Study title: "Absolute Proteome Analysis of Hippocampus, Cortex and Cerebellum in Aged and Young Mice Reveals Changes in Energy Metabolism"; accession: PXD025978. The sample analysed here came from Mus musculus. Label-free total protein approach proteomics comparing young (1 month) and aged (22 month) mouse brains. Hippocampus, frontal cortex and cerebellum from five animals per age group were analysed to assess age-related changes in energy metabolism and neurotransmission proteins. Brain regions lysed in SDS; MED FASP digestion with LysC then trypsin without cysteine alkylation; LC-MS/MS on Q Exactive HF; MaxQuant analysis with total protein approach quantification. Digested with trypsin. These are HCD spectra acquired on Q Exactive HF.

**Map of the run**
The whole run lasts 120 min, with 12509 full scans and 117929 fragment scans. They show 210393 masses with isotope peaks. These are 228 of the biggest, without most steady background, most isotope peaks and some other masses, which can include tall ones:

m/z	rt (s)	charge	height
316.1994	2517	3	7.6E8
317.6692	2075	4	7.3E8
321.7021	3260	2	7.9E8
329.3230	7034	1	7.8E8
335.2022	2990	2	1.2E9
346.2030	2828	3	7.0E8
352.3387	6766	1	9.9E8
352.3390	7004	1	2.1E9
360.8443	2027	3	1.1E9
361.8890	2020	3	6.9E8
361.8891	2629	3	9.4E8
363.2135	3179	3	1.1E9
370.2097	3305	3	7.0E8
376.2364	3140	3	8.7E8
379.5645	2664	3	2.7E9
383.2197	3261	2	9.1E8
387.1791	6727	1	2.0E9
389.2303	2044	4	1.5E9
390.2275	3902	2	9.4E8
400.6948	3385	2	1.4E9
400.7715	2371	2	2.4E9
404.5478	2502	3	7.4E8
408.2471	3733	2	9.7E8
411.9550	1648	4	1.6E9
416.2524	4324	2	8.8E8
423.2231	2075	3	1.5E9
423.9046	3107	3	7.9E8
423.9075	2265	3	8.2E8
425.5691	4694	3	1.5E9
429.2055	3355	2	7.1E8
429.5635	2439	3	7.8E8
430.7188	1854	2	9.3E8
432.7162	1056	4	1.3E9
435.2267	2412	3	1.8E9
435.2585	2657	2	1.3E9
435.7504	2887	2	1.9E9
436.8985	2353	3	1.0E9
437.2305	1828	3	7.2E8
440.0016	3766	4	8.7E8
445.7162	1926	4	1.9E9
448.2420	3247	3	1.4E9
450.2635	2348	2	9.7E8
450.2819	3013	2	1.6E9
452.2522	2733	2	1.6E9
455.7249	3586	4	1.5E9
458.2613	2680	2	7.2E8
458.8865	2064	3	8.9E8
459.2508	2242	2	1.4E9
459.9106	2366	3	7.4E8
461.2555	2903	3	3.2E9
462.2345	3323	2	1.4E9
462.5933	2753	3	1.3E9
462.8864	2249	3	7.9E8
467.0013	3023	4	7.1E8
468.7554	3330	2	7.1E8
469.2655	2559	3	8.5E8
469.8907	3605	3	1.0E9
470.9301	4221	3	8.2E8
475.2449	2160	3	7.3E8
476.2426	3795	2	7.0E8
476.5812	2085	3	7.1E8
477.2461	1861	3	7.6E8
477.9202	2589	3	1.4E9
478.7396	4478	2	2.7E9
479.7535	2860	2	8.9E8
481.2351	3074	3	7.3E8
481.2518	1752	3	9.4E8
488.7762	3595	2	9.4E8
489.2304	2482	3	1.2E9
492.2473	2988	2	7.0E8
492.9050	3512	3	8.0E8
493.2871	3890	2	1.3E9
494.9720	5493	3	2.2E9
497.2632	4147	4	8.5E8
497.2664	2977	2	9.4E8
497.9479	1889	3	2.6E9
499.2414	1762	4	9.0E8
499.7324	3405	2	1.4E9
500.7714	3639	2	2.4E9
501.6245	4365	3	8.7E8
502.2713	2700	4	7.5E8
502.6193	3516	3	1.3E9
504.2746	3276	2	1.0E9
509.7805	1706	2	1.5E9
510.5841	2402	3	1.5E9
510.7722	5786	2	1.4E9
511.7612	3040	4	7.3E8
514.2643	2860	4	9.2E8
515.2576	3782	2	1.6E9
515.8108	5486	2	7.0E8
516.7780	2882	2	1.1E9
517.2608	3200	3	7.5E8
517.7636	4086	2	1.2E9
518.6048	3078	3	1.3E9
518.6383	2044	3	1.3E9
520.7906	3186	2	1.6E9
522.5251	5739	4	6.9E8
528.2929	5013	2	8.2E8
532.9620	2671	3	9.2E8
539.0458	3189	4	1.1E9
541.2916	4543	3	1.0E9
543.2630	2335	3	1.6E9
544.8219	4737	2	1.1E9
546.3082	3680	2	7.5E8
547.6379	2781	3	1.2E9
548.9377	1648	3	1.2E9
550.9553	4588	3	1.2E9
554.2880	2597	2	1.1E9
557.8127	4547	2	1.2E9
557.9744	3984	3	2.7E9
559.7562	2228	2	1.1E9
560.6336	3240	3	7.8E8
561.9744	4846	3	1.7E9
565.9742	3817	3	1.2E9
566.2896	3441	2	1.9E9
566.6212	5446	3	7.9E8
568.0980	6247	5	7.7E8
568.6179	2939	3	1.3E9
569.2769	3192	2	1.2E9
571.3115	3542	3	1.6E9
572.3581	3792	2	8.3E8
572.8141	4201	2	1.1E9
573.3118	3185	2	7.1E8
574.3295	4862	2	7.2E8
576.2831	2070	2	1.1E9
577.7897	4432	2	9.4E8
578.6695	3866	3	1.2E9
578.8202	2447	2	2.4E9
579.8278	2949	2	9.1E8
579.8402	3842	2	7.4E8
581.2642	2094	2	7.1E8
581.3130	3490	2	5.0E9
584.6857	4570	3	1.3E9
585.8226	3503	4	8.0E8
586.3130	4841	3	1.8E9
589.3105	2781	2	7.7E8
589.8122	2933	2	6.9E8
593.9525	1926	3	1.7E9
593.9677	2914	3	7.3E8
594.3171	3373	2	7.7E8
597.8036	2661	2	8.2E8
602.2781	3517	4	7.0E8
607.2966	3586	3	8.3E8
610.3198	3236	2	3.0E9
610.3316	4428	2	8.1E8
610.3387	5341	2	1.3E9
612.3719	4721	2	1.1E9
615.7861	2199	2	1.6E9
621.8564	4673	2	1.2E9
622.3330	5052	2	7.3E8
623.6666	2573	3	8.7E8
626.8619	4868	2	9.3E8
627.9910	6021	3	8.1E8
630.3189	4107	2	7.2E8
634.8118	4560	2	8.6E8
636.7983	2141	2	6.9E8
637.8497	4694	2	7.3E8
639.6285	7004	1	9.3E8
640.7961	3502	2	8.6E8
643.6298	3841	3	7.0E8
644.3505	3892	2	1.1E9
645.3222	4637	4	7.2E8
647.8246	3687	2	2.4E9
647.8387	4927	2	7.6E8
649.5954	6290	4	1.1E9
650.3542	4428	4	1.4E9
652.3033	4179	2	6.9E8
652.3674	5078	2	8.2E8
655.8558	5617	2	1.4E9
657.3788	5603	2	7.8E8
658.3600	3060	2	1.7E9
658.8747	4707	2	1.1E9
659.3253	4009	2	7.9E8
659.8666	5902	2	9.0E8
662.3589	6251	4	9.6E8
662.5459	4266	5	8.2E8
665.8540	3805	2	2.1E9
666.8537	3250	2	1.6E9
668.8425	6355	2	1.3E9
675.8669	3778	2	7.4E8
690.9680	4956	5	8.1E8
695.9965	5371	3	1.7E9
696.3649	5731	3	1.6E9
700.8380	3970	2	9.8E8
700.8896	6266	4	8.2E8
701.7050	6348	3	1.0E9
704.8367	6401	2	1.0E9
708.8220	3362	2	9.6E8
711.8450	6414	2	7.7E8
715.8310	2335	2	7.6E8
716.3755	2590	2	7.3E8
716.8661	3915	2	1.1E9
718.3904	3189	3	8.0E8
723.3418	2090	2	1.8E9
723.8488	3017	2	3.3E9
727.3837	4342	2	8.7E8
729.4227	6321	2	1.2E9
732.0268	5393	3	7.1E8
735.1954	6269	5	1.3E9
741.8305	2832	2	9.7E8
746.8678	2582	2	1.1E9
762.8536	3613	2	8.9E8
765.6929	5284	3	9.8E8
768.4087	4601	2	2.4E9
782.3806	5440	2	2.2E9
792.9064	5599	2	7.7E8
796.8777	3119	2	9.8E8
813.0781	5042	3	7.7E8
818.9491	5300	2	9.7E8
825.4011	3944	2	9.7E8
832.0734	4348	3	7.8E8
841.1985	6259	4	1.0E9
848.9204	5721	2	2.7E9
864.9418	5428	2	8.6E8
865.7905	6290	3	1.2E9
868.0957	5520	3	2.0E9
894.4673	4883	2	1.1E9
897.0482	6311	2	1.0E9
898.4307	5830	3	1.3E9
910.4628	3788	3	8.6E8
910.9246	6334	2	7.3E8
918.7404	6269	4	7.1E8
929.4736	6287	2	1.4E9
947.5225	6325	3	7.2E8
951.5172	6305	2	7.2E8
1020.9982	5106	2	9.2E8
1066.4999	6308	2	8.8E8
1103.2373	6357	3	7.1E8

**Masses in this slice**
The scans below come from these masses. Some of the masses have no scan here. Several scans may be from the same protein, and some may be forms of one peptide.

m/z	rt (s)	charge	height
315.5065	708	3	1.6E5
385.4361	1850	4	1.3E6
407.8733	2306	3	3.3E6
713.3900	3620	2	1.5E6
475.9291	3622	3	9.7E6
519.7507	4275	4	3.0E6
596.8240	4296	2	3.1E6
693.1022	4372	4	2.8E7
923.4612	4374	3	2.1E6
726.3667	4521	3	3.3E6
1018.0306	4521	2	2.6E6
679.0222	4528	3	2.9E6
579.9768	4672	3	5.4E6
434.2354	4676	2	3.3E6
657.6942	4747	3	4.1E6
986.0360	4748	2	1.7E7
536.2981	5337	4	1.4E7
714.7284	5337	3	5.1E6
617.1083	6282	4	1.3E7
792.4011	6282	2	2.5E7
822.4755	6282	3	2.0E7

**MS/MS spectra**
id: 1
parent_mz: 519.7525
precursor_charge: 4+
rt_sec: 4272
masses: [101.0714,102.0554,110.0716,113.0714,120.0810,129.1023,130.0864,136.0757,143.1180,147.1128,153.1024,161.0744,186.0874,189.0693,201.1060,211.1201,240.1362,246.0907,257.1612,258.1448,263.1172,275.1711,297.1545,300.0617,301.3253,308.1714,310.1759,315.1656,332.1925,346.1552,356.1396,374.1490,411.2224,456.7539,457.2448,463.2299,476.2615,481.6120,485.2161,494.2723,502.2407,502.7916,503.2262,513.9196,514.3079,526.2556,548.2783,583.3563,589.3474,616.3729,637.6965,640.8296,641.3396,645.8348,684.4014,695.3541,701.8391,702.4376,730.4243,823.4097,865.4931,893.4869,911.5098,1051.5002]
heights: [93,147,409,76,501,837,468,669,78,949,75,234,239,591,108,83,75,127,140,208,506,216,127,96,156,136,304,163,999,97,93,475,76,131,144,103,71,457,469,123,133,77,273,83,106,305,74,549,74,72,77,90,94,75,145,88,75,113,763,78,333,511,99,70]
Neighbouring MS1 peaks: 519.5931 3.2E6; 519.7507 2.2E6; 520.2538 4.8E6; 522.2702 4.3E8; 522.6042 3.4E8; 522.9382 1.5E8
Peak labels:
immonium Q 101.07
immonium H 110.07
immonium F 120.08
y1-H2O 129.10
y1-NH3 130.09
immonium Y 136.08
a2 143.12
y1 147.11
b2-H2O 153.10
b3 308.17
y3 411.22
b5-H2O 476.26
b5 494.27
y8++ 526.26
y4 548.28
b6-H2O 589.35
y5 695.35
y6 823.41
y8 1051.50
Possible identities: {"GLHVSLSTDDPMQFHYTK": "very likely, 90%"}
From: AMP deaminase 3 (Ampd3, O08739)

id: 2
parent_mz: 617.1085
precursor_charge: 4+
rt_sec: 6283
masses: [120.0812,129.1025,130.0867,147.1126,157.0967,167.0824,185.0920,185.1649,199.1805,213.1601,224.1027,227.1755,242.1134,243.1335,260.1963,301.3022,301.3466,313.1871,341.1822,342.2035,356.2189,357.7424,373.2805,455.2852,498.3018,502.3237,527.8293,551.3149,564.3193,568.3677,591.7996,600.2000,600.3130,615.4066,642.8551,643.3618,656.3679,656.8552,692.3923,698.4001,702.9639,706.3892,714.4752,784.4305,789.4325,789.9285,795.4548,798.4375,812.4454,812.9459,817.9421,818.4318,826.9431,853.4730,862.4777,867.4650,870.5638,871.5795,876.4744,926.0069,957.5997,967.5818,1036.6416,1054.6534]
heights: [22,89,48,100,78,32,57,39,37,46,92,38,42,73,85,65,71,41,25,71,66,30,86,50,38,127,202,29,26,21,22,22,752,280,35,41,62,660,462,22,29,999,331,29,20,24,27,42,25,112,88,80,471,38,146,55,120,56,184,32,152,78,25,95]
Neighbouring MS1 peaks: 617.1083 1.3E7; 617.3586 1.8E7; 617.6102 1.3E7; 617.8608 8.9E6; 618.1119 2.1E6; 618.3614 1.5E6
Peak labels:
y1-H2O 129.10
y1-NH3 130.09
y1 147.11
int(GV) 157.10
int(PS-H2O) 167.08
int(PS) 185.09
int(LV-CO) 185.16
a2 199.18
int(LV) 213.16
int(PSG-H2O) 224.10
b2 227.18
int(PSG) 242.11
int(LE) 243.13
y2 260.20
int(VPSG) 341.18
int(VLE) 342.20
int(LEL) 356.22
y6++ 357.74
y3 373.28
int(VLEL) 455.29
b4 498.30
y4 502.32
y10++ 527.83
b10-NH3++ 591.80
b10++ 600.31
y5 615.41
b11++ 656.86
b12++ 706.39
y6 714.48
b14-H2O++ 789.43
b14-H2O++ isotope 789.93
b14++ 798.44
b15-H2O++ 817.94
b15-NH3++ 818.43
b15++ 826.94
b16-H2O++ 867.47
y8 870.56
b16++ 876.47
b17++ 926.01
y9 957.60
y10-H2O 1036.64
y10 1054.65
Possible identities: {"LIRDIMERGDLVPSGVVLELLK": "near certain, 99%"}
From: Adenylate kinase isoenzyme 5 (Ak5, Q920P5)

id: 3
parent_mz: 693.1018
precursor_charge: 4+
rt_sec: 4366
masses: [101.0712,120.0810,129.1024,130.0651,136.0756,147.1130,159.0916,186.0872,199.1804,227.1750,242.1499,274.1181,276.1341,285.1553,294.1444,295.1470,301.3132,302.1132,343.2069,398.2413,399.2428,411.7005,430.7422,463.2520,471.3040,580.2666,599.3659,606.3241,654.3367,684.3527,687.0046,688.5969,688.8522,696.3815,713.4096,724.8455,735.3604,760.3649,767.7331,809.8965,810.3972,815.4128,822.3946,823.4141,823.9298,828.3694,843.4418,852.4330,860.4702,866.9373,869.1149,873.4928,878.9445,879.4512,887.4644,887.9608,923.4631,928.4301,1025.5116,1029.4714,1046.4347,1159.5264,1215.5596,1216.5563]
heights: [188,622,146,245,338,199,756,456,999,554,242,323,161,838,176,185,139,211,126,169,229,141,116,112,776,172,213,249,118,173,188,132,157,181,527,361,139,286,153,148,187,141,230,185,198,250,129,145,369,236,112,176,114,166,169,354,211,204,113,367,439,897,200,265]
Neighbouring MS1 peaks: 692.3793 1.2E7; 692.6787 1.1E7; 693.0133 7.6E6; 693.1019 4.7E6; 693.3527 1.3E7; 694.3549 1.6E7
Peak labels:
immonium Q 101.07
immonium F 120.08
y1-H2O 129.10
immonium Y 136.08
y1 147.11
y5-NH3++ 295.15
y7++ 411.70
y5 606.32
prec-NH3++++ 688.60
prec-NH3++++ isotope 688.85
y6 735.36
y7 822.39
b15++ 866.94
y23+++ 869.11
b16++ 923.46
y18++ 1025.51
Possible identities: {"YGFTHLSTGELLRQELTSESERSK picked at isotope +1": "very likely, 90%"}
From: Adenylate kinase isoenzyme 5 (Ak5, Q920P5)

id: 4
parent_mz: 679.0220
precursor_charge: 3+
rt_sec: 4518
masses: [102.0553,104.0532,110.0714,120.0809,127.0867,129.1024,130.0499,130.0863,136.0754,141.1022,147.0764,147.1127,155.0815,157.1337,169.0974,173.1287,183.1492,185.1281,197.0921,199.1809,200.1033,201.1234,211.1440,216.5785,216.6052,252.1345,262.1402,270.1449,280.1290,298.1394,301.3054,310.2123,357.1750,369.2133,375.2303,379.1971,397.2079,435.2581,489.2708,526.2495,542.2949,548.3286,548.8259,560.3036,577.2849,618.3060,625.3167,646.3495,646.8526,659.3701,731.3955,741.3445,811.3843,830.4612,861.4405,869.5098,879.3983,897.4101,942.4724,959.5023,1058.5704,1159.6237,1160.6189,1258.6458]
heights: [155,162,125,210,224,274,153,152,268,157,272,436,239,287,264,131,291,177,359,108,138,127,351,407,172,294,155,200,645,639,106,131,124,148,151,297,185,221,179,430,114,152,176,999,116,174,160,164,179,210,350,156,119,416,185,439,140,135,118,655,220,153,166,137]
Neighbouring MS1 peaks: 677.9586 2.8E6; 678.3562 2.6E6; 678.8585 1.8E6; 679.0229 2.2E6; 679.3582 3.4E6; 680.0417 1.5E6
Peak labels:
immonium M 104.05
a2 127.09
y1-H2O 129.10
y1-NH3 130.09
y1 147.11
b2 155.08
b3 252.13
int(PTA) 270.14
int(PLV) 310.21
int(PTAS) 357.18
y9++ 435.26
y6-H2O 542.29
y6 560.30
y7 659.37
y9 869.51
b10-H2O 879.40
b10 897.41
Possible identities: {"GPPTASPAMSPATPLVPGATSK": "very likely, 90%"}
From: AMP deaminase 3 (Ampd3, O08739)

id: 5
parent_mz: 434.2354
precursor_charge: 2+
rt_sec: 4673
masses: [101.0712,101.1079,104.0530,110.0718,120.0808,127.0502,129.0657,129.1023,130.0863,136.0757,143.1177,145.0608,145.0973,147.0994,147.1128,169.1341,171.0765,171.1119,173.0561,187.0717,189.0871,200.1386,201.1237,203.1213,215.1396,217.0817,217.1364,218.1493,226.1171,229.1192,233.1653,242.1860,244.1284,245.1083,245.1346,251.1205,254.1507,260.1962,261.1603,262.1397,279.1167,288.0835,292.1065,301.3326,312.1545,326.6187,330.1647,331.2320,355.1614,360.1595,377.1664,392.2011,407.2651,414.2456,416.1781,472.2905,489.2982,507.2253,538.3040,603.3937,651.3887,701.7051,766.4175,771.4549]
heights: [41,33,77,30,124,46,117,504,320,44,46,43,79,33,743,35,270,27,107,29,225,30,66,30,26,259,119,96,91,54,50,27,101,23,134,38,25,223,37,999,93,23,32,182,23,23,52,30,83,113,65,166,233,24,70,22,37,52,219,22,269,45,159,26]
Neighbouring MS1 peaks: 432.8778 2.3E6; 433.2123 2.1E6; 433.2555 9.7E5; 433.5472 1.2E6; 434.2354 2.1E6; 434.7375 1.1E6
Peak labels:
immonium K 101.11
immonium M 104.05
immonium F 120.08
y1-H2O 129.10
y1-NH3 130.09
y1 147.11
a2 189.09
b2 217.08
y2-H2O 242.19
y2 260.20
b3-H2O 312.15
b3 330.16
int(DLM) 360.16
int(LMF) 392.20
y3 407.27
int(DLMF) 507.23
y4 538.30
y5 651.39
y6 766.42
Possible identities: {"TDLMFLK": "near certain, 99%"}
From: MKIAA1400 protein (Pcdh10, Q80TE2)

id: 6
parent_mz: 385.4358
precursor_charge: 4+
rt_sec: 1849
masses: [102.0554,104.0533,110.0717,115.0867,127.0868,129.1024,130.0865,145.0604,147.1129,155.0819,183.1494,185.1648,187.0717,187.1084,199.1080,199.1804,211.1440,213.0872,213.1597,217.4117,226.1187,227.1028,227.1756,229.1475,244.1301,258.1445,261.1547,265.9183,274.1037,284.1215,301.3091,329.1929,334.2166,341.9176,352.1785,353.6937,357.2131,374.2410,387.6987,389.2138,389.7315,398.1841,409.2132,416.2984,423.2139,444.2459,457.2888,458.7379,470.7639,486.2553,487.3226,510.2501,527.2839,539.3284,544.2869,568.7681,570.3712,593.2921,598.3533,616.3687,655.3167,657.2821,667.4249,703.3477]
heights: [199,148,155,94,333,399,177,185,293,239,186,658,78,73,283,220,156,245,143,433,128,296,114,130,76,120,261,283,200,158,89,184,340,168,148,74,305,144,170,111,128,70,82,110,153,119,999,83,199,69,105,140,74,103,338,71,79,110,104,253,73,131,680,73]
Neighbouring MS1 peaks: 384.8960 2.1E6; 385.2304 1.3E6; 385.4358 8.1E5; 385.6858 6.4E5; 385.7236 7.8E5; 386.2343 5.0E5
Peak labels:
immonium M 104.05
immonium H 110.07
y1-H2O 129.10
y1-NH3 130.09
y1 147.11
a2 187.11
y2-NH3 258.14
b6++ 352.18
b7++ 387.70
y3 389.21
b8++ 423.21
b9++ 458.74
b10++ 510.25
b6 703.35
Possible identities: {"VDTHIHAAACMNQK": "very likely, 90%"}
From: AMP deaminase 3 (Ampd3, O08739) (or a close relative)
Apparently also in the isolation window: IVSGEPLPGRK/3 at m/z 384.90, with b2 213.16, b4 357.21, y4 457.29, b5 486.26, y5 570.37, y6 667.42

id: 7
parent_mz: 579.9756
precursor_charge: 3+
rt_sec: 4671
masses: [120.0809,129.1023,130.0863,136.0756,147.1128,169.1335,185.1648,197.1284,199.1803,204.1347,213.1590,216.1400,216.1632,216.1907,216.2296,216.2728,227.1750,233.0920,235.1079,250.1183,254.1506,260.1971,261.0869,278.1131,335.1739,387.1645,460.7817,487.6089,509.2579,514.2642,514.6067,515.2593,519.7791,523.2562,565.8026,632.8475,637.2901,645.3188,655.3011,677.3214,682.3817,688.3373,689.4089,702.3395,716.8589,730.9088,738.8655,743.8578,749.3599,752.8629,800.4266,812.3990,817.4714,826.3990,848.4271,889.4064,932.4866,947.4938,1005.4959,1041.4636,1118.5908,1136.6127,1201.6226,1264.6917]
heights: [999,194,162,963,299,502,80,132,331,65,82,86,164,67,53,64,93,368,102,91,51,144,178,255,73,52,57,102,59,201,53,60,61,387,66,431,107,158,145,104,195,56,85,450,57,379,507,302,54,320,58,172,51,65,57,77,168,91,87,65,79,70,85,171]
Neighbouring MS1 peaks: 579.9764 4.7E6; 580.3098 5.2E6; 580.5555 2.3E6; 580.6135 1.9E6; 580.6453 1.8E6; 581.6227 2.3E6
Peak labels:
y1-H2O 129.10
y1-NH3 130.09
immonium Y 136.08
y1 147.11
a2 250.12
int(PVG) 254.15
y2 260.20
b2-NH3 261.09
b2 278.11
y7++ 460.78
y13+++ 487.61
int(ELRD) 514.26
y11++ 632.85
y12++ 682.38
y13++ 730.91
y11 1264.69
Possible identities: {"YNPVGASELRDLYLK": "near certain, 99%"}
From: AMP deaminase 3 (Ampd3, O08739) (or a close relative)

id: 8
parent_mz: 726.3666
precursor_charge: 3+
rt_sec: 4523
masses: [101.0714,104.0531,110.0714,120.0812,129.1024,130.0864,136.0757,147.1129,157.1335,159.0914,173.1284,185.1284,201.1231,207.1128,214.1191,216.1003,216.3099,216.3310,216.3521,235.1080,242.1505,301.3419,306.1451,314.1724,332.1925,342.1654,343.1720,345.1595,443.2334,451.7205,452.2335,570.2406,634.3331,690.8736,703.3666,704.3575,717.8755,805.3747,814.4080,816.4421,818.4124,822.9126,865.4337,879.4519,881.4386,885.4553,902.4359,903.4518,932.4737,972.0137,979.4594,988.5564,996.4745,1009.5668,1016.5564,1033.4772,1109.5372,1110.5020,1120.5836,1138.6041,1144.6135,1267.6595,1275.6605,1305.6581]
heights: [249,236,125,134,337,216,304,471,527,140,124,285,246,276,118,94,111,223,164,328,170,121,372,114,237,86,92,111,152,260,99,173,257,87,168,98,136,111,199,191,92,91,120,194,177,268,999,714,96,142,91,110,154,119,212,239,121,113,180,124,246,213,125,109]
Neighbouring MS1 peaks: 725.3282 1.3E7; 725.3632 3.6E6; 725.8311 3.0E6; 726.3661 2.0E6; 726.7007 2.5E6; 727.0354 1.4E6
Peak labels:
immonium Q 101.07
immonium M 104.05
y1-H2O 129.10
y1-NH3 130.09
y1 147.11
immonium W 159.09
b3++ 201.12
y3-NH3++ 216.10
b6-H2O++ 343.17
b8-H2O++ 443.23
y7++ 451.72
b8++ 452.23
b6 703.37
y6 805.37
b7 816.44
b15++ 865.43
b8-H2O 885.46
y7 902.44
a9 988.56
b9 1016.56
y8 1033.48
b10 1144.61
b11 1275.66
Possible identities: {"MIRSQSLSLQMPTQQDWK": "near certain, 99%"}
From: AMP deaminase 3 (Ampd3, O08739)

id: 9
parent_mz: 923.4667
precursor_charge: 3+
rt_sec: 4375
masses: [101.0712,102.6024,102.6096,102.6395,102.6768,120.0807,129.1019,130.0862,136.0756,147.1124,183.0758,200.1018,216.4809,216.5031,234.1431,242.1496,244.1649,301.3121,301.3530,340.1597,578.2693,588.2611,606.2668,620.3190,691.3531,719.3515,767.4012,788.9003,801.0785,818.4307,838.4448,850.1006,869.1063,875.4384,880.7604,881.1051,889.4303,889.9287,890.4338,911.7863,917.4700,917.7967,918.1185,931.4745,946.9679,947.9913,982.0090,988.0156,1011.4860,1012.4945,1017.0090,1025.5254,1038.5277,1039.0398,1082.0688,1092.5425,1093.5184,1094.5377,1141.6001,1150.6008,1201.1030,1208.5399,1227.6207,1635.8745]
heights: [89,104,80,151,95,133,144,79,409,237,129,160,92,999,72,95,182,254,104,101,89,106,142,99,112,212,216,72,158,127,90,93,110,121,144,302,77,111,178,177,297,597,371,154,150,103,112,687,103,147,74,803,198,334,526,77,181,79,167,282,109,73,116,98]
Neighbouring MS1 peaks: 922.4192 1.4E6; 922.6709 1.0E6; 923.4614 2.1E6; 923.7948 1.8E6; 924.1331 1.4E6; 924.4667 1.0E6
Peak labels:
immonium Q 101.07
immonium F 120.08
y1-H2O 129.10
y1-NH3 130.09
immonium Y 136.08
y1 147.11
y2 234.14
a3 340.16
a5 578.27
b5-H2O 588.26
b5 606.27
a6 691.35
b6 719.35
y21+++ 801.08
y14++ 838.44
y22+++ 850.10
y23+++ 869.11
b8-H2O 889.43
prec-H2O+++ 917.47
prec-NH3+++ 917.80
y16++ 931.47
y17++ 982.01
y18-NH3++ 1017.01
y18++ 1025.53
y19++ 1082.07
y20-H2O++ 1141.60
y20++ 1150.60
y21++ 1201.10
Possible identities: {"YGFTHLSTGELLRQELTSESERSK": "very likely, 90%"}
From: Adenylate kinase isoenzyme 5 (Ak5, Q920P5)

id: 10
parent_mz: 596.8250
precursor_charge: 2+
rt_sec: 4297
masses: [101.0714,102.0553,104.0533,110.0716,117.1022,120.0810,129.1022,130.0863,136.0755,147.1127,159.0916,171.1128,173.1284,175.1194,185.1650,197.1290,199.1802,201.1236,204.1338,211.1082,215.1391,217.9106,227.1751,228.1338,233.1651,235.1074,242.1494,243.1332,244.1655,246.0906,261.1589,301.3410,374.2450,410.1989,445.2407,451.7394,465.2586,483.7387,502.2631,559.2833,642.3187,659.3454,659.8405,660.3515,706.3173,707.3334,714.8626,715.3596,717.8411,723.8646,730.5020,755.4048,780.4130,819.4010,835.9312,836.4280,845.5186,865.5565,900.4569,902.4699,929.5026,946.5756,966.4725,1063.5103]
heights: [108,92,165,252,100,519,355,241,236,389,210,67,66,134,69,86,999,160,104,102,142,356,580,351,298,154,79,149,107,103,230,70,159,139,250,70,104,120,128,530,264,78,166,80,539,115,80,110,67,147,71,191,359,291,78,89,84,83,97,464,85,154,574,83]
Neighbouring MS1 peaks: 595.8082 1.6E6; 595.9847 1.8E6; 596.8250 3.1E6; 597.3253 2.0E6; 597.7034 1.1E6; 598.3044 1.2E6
Peak labels:
immonium M 104.05
immonium F 120.08
y1-H2O 129.10
y1-NH3 130.09
y1 147.11
a2 199.18
y2 204.13
b2 227.18
int(IF-CO) 233.17
int(IF) 261.16
b3 374.25
y5 445.24
y10-CH4SO++ 451.74
y10++ 483.74
y6 502.26
y7 559.28
y8-CH4SO 642.32
y8 706.32
y9-CH4SO 755.40
y9 819.40
y10-CH4SO 902.47
y10 966.47
Possible identities: {"IIFLM(ox)GGPGSGK": "near certain, 99%"}
From: Adenylate kinase isoenzyme 5 (Ak5, Q920P5)

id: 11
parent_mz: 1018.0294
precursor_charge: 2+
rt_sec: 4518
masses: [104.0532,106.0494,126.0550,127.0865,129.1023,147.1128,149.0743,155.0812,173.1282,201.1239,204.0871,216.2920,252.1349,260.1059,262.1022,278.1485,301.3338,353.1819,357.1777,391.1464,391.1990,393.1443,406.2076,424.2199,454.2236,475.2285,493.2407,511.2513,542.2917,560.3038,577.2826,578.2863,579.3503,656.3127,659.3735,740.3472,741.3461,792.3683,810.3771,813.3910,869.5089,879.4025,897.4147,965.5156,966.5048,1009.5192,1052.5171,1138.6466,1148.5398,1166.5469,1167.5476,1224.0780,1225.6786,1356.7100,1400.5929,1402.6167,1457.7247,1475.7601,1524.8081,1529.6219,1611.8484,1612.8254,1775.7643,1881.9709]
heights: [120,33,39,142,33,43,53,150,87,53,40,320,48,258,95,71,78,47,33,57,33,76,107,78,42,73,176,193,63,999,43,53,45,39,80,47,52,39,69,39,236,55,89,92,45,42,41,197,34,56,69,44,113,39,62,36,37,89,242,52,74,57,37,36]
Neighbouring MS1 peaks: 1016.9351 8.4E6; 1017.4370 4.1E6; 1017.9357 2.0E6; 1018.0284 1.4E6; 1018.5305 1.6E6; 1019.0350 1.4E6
The same neutral mass as scan 4, at another charge and at about the same time. Shared peaks include scan 4's b2, b3, b10, y1, y6, y7 and y9.
Peak labels:
immonium M 104.05
a2 127.09
y1-H2O 129.10
y1 147.11
b2 155.08
b3 252.13
b4 353.18
int(PTAS) 357.18
b5-H2O 406.21
b5 424.22
b6-H2O 493.24
b6 511.25
y6-H2O 542.29
y6 560.30
int(PATPLV) 579.35
y7 659.37
b9-H2O 792.37
b9 810.38
y9 869.51
b10-H2O 879.40
b10 897.41
prec-NH3++ 1009.52
y12 1138.65
b13-H2O 1148.54
b13 1166.55
b13 isotope 1167.55
y13 1225.68
y14 1356.71
b16 1475.76
y16 1524.81
y17 1611.85
Possible identities: {"GPPTASPAMSPATPLVPGATSK": "near certain, 98%"}
From: AMP deaminase 3 (Ampd3, O08739)

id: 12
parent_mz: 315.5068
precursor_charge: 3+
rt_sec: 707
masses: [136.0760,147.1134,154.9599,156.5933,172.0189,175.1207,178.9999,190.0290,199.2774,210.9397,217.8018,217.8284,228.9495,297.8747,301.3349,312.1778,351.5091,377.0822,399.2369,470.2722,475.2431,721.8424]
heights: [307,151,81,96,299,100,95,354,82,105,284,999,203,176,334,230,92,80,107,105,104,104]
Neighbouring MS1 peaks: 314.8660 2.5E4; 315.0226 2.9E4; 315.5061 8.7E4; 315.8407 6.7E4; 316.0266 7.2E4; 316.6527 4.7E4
Peak labels:
immonium Y 136.08
y2++ 156.59
y1 175.12
y2 312.18
b3 399.24
b4 470.27
y3 475.24
Possible identities: {"RLEAYHR": "near certain, 98%"}
From: Adenylate kinase isoenzyme 5 (Ak5, Q920P5)

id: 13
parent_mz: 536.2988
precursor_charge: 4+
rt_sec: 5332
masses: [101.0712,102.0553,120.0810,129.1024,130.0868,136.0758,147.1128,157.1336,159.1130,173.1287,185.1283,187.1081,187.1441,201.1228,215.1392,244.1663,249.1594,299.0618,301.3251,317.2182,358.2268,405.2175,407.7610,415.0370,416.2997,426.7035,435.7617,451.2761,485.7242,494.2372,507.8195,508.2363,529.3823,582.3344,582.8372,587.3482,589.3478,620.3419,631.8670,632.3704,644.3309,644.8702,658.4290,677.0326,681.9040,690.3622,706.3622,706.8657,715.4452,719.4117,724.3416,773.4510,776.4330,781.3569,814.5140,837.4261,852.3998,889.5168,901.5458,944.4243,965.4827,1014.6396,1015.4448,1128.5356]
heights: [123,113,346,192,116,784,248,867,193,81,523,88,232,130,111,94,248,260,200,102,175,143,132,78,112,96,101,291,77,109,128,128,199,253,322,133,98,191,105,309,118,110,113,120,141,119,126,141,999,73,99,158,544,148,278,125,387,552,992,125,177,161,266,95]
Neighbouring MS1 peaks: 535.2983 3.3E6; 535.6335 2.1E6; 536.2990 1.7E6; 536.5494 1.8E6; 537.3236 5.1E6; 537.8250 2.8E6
Peak labels:
immonium Q 101.07
immonium E 102.06
immonium F 120.08
y1-H2O 129.10
y1-NH3 130.09
immonium Y 136.08
y1 147.11
a2 157.13
int(SV-CO) 159.11
int(IS-CO) 173.13
b2 185.13
int(SV) 187.11
int(IS) 201.12
y6++ 358.23
y7++ 407.76
y3 416.30
y8++ 451.28
y9++ 507.82
y4 529.38
y10++ 589.35
y11-NH3++ 644.87
y5 658.43
y17+++ 677.03
b6 690.36
y6 715.45
y7 814.51
b7 837.43
y8 901.55
b8 965.48
y9 1014.64
Possible identities: {"IAERYGFQYISVGELLRK": "near certain, 99%"}
From: Adenylate kinase isoenzyme 5 (Ak5, Q920P5)

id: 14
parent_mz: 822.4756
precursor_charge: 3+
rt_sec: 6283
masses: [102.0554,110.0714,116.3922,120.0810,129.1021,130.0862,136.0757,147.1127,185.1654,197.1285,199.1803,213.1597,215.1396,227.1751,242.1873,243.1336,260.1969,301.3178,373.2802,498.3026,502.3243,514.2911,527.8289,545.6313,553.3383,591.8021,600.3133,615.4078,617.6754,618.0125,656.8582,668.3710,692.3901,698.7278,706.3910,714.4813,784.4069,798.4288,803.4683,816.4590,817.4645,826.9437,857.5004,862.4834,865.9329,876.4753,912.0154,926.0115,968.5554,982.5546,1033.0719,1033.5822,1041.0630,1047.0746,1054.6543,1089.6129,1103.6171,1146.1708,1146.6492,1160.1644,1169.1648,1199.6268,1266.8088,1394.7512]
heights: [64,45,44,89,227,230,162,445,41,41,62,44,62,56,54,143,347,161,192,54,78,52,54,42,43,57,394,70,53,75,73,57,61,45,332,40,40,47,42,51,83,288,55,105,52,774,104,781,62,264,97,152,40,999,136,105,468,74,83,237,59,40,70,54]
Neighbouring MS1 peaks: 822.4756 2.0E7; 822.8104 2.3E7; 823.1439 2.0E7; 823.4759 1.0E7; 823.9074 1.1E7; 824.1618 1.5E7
Same neutral mass as scan 2, at another charge and at about the same time. The peaks in common include that scan's y1, y2, y3, y4, y5, y6, y10 and y10++.
Peak labels:
immonium E 102.06
y1-H2O 129.10
y1-NH3 130.09
y1 147.11
int(LV-CO) 185.17
int(VP) 197.13
a2 199.18
int(LV) 213.16
int(LE-CO) 215.14
b2 227.18
y2-H2O 242.19
int(LE) 243.13
y2 260.20
y3 373.28
b4 498.30
y4 502.32
b8++ 514.29
y10++ 527.83
int(PSGVVL) 553.34
b10-NH3++ 591.80
b10++ 600.31
y5 615.41
b11++ 656.86
b12++ 706.39
y6 714.48
b14++ 798.43
b15++ 826.94
b16++ 876.48
b17++ 926.01
b18++ 982.55
y19-H2O++ 1033.07
y19-H2O++ isotope 1033.58
b19++ 1047.07
y10 1054.65
b20++ 1103.62
b21++ 1160.16
b10 1199.63
y12 1266.81
b12-NH3 1394.75
Possible identities: {"LIRDIMERGDLVPSGVVLELLK": "near certain, 99%"}
From: Adenylate kinase isoenzyme 5 (Ak5, Q920P5)

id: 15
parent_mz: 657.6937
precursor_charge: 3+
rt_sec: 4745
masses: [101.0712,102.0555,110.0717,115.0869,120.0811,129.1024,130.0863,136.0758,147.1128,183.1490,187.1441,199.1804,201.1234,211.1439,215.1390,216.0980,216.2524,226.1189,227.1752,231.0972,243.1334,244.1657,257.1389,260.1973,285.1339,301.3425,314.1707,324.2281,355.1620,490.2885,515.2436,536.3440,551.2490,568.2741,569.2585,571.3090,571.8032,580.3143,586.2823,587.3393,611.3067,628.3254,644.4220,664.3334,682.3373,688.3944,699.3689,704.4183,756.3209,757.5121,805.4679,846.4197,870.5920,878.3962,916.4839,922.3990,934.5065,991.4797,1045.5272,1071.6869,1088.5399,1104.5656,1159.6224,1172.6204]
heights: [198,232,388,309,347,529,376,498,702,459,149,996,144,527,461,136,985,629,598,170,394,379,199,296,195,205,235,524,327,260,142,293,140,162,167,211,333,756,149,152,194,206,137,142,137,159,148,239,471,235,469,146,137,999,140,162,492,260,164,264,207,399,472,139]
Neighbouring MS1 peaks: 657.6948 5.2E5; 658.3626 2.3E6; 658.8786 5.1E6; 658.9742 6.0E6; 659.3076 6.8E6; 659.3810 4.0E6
Peak labels:
immonium Q 101.07
immonium E 102.06
y1-H2O 129.10
y1-NH3 130.09
y1 147.11
a2 199.18
b2 227.18
y2 260.20
int(ELA) 314.17
int(PQE) 355.16
y4 490.29
y10-H2O++ 571.31
y10-NH3++ 571.80
y10++ 580.31
b6-NH3 611.31
b6 628.33
y6 704.42
y7 805.47
y8 934.51
y10 1159.62
Possible identities: {"IITNGELAPQETTITEIK": "near certain, 98%"}
From: Adenylate kinase isoenzyme 5 (Ak5, Q920P5)

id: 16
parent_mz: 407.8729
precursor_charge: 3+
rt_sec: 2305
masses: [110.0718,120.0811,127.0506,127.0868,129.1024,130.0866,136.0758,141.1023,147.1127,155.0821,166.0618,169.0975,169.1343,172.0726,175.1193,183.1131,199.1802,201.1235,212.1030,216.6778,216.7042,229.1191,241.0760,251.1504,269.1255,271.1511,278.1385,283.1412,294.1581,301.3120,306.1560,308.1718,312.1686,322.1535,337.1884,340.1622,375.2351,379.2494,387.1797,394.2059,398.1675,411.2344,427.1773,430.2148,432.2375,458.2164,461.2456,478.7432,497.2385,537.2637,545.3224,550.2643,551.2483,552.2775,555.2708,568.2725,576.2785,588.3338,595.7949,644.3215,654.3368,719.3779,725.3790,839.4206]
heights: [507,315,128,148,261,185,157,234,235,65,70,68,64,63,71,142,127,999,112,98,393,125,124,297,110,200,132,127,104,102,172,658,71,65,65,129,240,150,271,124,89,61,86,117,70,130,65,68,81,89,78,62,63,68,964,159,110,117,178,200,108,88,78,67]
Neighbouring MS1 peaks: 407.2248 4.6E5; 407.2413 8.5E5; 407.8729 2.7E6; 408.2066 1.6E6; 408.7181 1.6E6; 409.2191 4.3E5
Peak labels:
immonium H 110.07
y1-H2O 129.10
y1-NH3 130.09
y1 147.11
a2 201.12
b2 229.12
int(GPN) 269.13
y5++ 278.14
int(PNA) 283.14
int(PAH) 306.16
int(GPNA) 340.16
y3 387.18
y4 458.22
b5 497.24
b6-H2O 550.26
b6-NH3 551.25
y5 555.27
b6 568.27
y6 654.34
y7 725.38
y8 839.42
Possible identities: {"DLGPNAVPAHCK": "near certain, 99%"}
From: MKIAA1400 protein (Pcdh10, Q80TE2)

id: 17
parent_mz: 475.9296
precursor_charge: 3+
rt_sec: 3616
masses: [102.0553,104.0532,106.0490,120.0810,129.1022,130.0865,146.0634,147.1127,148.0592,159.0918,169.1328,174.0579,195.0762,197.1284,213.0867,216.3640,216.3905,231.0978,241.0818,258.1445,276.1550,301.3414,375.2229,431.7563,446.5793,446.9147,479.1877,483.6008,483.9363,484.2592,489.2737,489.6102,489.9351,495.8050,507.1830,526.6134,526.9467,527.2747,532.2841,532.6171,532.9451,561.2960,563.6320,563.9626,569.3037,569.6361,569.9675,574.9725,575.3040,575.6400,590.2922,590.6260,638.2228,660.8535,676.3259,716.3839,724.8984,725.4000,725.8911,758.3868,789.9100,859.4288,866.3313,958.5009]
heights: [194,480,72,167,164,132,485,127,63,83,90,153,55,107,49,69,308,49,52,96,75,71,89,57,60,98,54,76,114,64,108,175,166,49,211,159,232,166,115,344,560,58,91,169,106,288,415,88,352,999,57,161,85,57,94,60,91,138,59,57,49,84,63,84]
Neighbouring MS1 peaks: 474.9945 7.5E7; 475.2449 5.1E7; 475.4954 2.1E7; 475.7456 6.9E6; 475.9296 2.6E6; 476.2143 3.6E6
Peak labels:
immonium E 102.06
y1-H2O 129.10
y1-NH3 130.09
y1 147.11
y9-NH3++ 569.30
y5 758.39
y6 859.43
y7 958.50
Possible identities: {"ASIPVVTYYERK": "very likely, 85%"}
From: Adenylate kinase isoenzyme 5 (Ak5, Q920P5)

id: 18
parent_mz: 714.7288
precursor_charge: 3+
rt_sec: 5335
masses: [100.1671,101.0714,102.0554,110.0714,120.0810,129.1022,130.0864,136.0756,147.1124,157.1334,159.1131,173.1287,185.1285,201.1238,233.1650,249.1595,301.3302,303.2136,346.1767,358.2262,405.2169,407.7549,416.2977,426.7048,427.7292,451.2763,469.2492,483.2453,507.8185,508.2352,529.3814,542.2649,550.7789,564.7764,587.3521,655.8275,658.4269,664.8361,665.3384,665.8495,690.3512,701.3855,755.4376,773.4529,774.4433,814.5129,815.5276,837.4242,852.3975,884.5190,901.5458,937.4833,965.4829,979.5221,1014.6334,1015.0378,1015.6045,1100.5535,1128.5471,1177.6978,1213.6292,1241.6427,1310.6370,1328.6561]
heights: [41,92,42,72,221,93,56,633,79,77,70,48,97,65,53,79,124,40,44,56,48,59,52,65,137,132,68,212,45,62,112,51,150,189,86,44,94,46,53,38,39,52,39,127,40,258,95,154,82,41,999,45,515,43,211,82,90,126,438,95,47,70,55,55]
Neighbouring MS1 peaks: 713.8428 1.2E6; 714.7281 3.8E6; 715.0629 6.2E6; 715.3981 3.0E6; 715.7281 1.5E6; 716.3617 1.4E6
The same neutral mass as scan 13, at another charge and at about the same time. Shared peaks include scan 13's y4, y5, y6++, y7, y8, y8++, y9 and y9++.
Peak labels:
immonium Q 101.07
immonium E 102.06
immonium F 120.08
y1-H2O 129.10
y1-NH3 130.09
immonium Y 136.08
y1 147.11
a2 157.13
int(IS-CO) 173.13
b2 185.13
int(IS) 201.12
y2 303.21
y6++ 358.23
y3 416.30
y8++ 451.28
b8++ 483.25
y9++ 507.82
y4 529.38
b9++ 564.78
b11-H2O++ 655.83
y5 658.43
b11++ 664.84
b11++ isotope 665.34
b6 690.35
y7 814.51
b7 837.42
y8-NH3 884.52
y8 901.55
a8 937.48
b8 965.48
y16++ 979.52
y9 1014.63
y17++ 1015.04
a9 1100.55
b9 1128.55
y10 1177.70
b11 1328.66
Possible identities: {"IAERYGFQYISVGELLRK": "near certain, 99%"}
From: Adenylate kinase isoenzyme 5 (Ak5, Q920P5)

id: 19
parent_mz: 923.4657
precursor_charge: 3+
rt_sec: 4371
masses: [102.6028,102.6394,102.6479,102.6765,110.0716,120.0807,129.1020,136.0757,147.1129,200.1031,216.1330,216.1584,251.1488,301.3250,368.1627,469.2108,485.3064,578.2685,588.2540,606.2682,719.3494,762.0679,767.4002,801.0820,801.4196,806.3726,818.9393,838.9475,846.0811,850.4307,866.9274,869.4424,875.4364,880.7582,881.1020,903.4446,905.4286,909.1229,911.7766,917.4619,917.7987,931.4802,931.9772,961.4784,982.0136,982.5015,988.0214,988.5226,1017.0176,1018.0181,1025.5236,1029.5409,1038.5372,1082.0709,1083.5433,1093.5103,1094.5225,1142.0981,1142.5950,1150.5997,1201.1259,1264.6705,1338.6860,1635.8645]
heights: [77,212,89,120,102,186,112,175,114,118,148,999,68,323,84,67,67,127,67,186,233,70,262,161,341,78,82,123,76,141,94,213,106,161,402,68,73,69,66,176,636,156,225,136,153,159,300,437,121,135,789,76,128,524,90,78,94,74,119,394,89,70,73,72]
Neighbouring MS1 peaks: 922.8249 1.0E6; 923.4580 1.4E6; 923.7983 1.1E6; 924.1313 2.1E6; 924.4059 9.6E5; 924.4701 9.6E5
The same precursor as scan 9 and at about the same time. Recurring here: that scan's y1, y16++, y17++, y18++, y19++, y20++, y21++ and y21+++.
Peak labels:
immonium H 110.07
immonium F 120.08
y1-H2O 129.10
immonium Y 136.08
y1 147.11
y2-H2O 216.13
int(HL) 251.15
b3 368.16
b4 469.21
b5-H2O 588.25
b5 606.27
b6 719.35
y21+++ 801.08
y21+++ isotope 801.42
b7 806.37
b15++ 866.93
y8-H2O 905.43
prec-H2O+++ 917.46
prec-NH3+++ 917.80
y16++ 931.48
y16++ isotope 931.98
y17++ 982.01
y18-NH3++ 1017.02
y18++ 1025.52
y19++ 1082.07
b10 1093.51
b10 isotope 1094.52
y20-NH3++ 1142.10
y20-NH3++ isotope 1142.60
y20++ 1150.60
y21++ 1201.13
Possible identities: {"YGFTHLSTGELLRQELTSESERSK": "very likely, 90%"}
From: Adenylate kinase isoenzyme 5 (Ak5, Q920P5)

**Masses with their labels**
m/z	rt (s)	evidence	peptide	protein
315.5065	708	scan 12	RLEAYHR	Ak5
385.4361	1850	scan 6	VDTHIHAAACMNQK	Ampd3 (or a close relative)
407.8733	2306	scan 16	DLGPNAVPAHCK	Pcdh10
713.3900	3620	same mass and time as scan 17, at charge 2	ASIPVVTYYERK	Ak5
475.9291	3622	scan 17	ASIPVVTYYERK	Ak5
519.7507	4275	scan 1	GLHVSLSTDDPMQFHYTK	Ampd3
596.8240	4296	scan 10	IIFLM(ox)GGPGSGK	Ak5
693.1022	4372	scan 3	YGFTHLSTGELLRQELTSESERSK picked at isotope +1	Ak5
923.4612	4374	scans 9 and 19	YGFTHLSTGELLRQELTSESERSK	Ak5
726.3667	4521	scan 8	MIRSQSLSLQMPTQQDWK	Ampd3
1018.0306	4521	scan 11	GPPTASPAMSPATPLVPGATSK	Ampd3
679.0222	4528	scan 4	GPPTASPAMSPATPLVPGATSK	Ampd3
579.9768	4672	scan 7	YNPVGASELRDLYLK	Ampd3 (or a close relative)
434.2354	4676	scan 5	TDLMFLK	Pcdh10
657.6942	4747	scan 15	IITNGELAPQETTITEIK	Ak5
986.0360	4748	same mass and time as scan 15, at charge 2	IITNGELAPQETTITEIK	Ak5
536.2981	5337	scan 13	IAERYGFQYISVGELLRK	Ak5
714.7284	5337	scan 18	IAERYGFQYISVGELLRK	Ak5
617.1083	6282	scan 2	LIRDIMERGDLVPSGVVLELLK	Ak5
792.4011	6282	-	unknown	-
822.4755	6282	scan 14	LIRDIMERGDLVPSGVVLELLK	Ak5

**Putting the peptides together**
- Scans 1, 4, 6, 7, 8 and 11: 5 peptides of AMP deaminase 3 (Ampd3, O08739). These scans cover residues 80-119, 313-326, 392-406 and 654-671 of its 766 residues. 2 of the peptides could also come from a close relative.
- Scans 2, 3, 9, 10, 12, 13, 14, 15, 17, 18 and 19: 7 peptides of Adenylate kinase isoenzyme 5 (Ak5, Q920P5). These scans cover residues 152-169, 186-203, 378-389, 400-445 and 517-535 of its 562 residues.
- Scans 5 and 16: 2 peptides of MKIAA1400 protein (Pcdh10, Q80TE2). These scans cover residues 390-401 and 890-896 of its 1098 residues.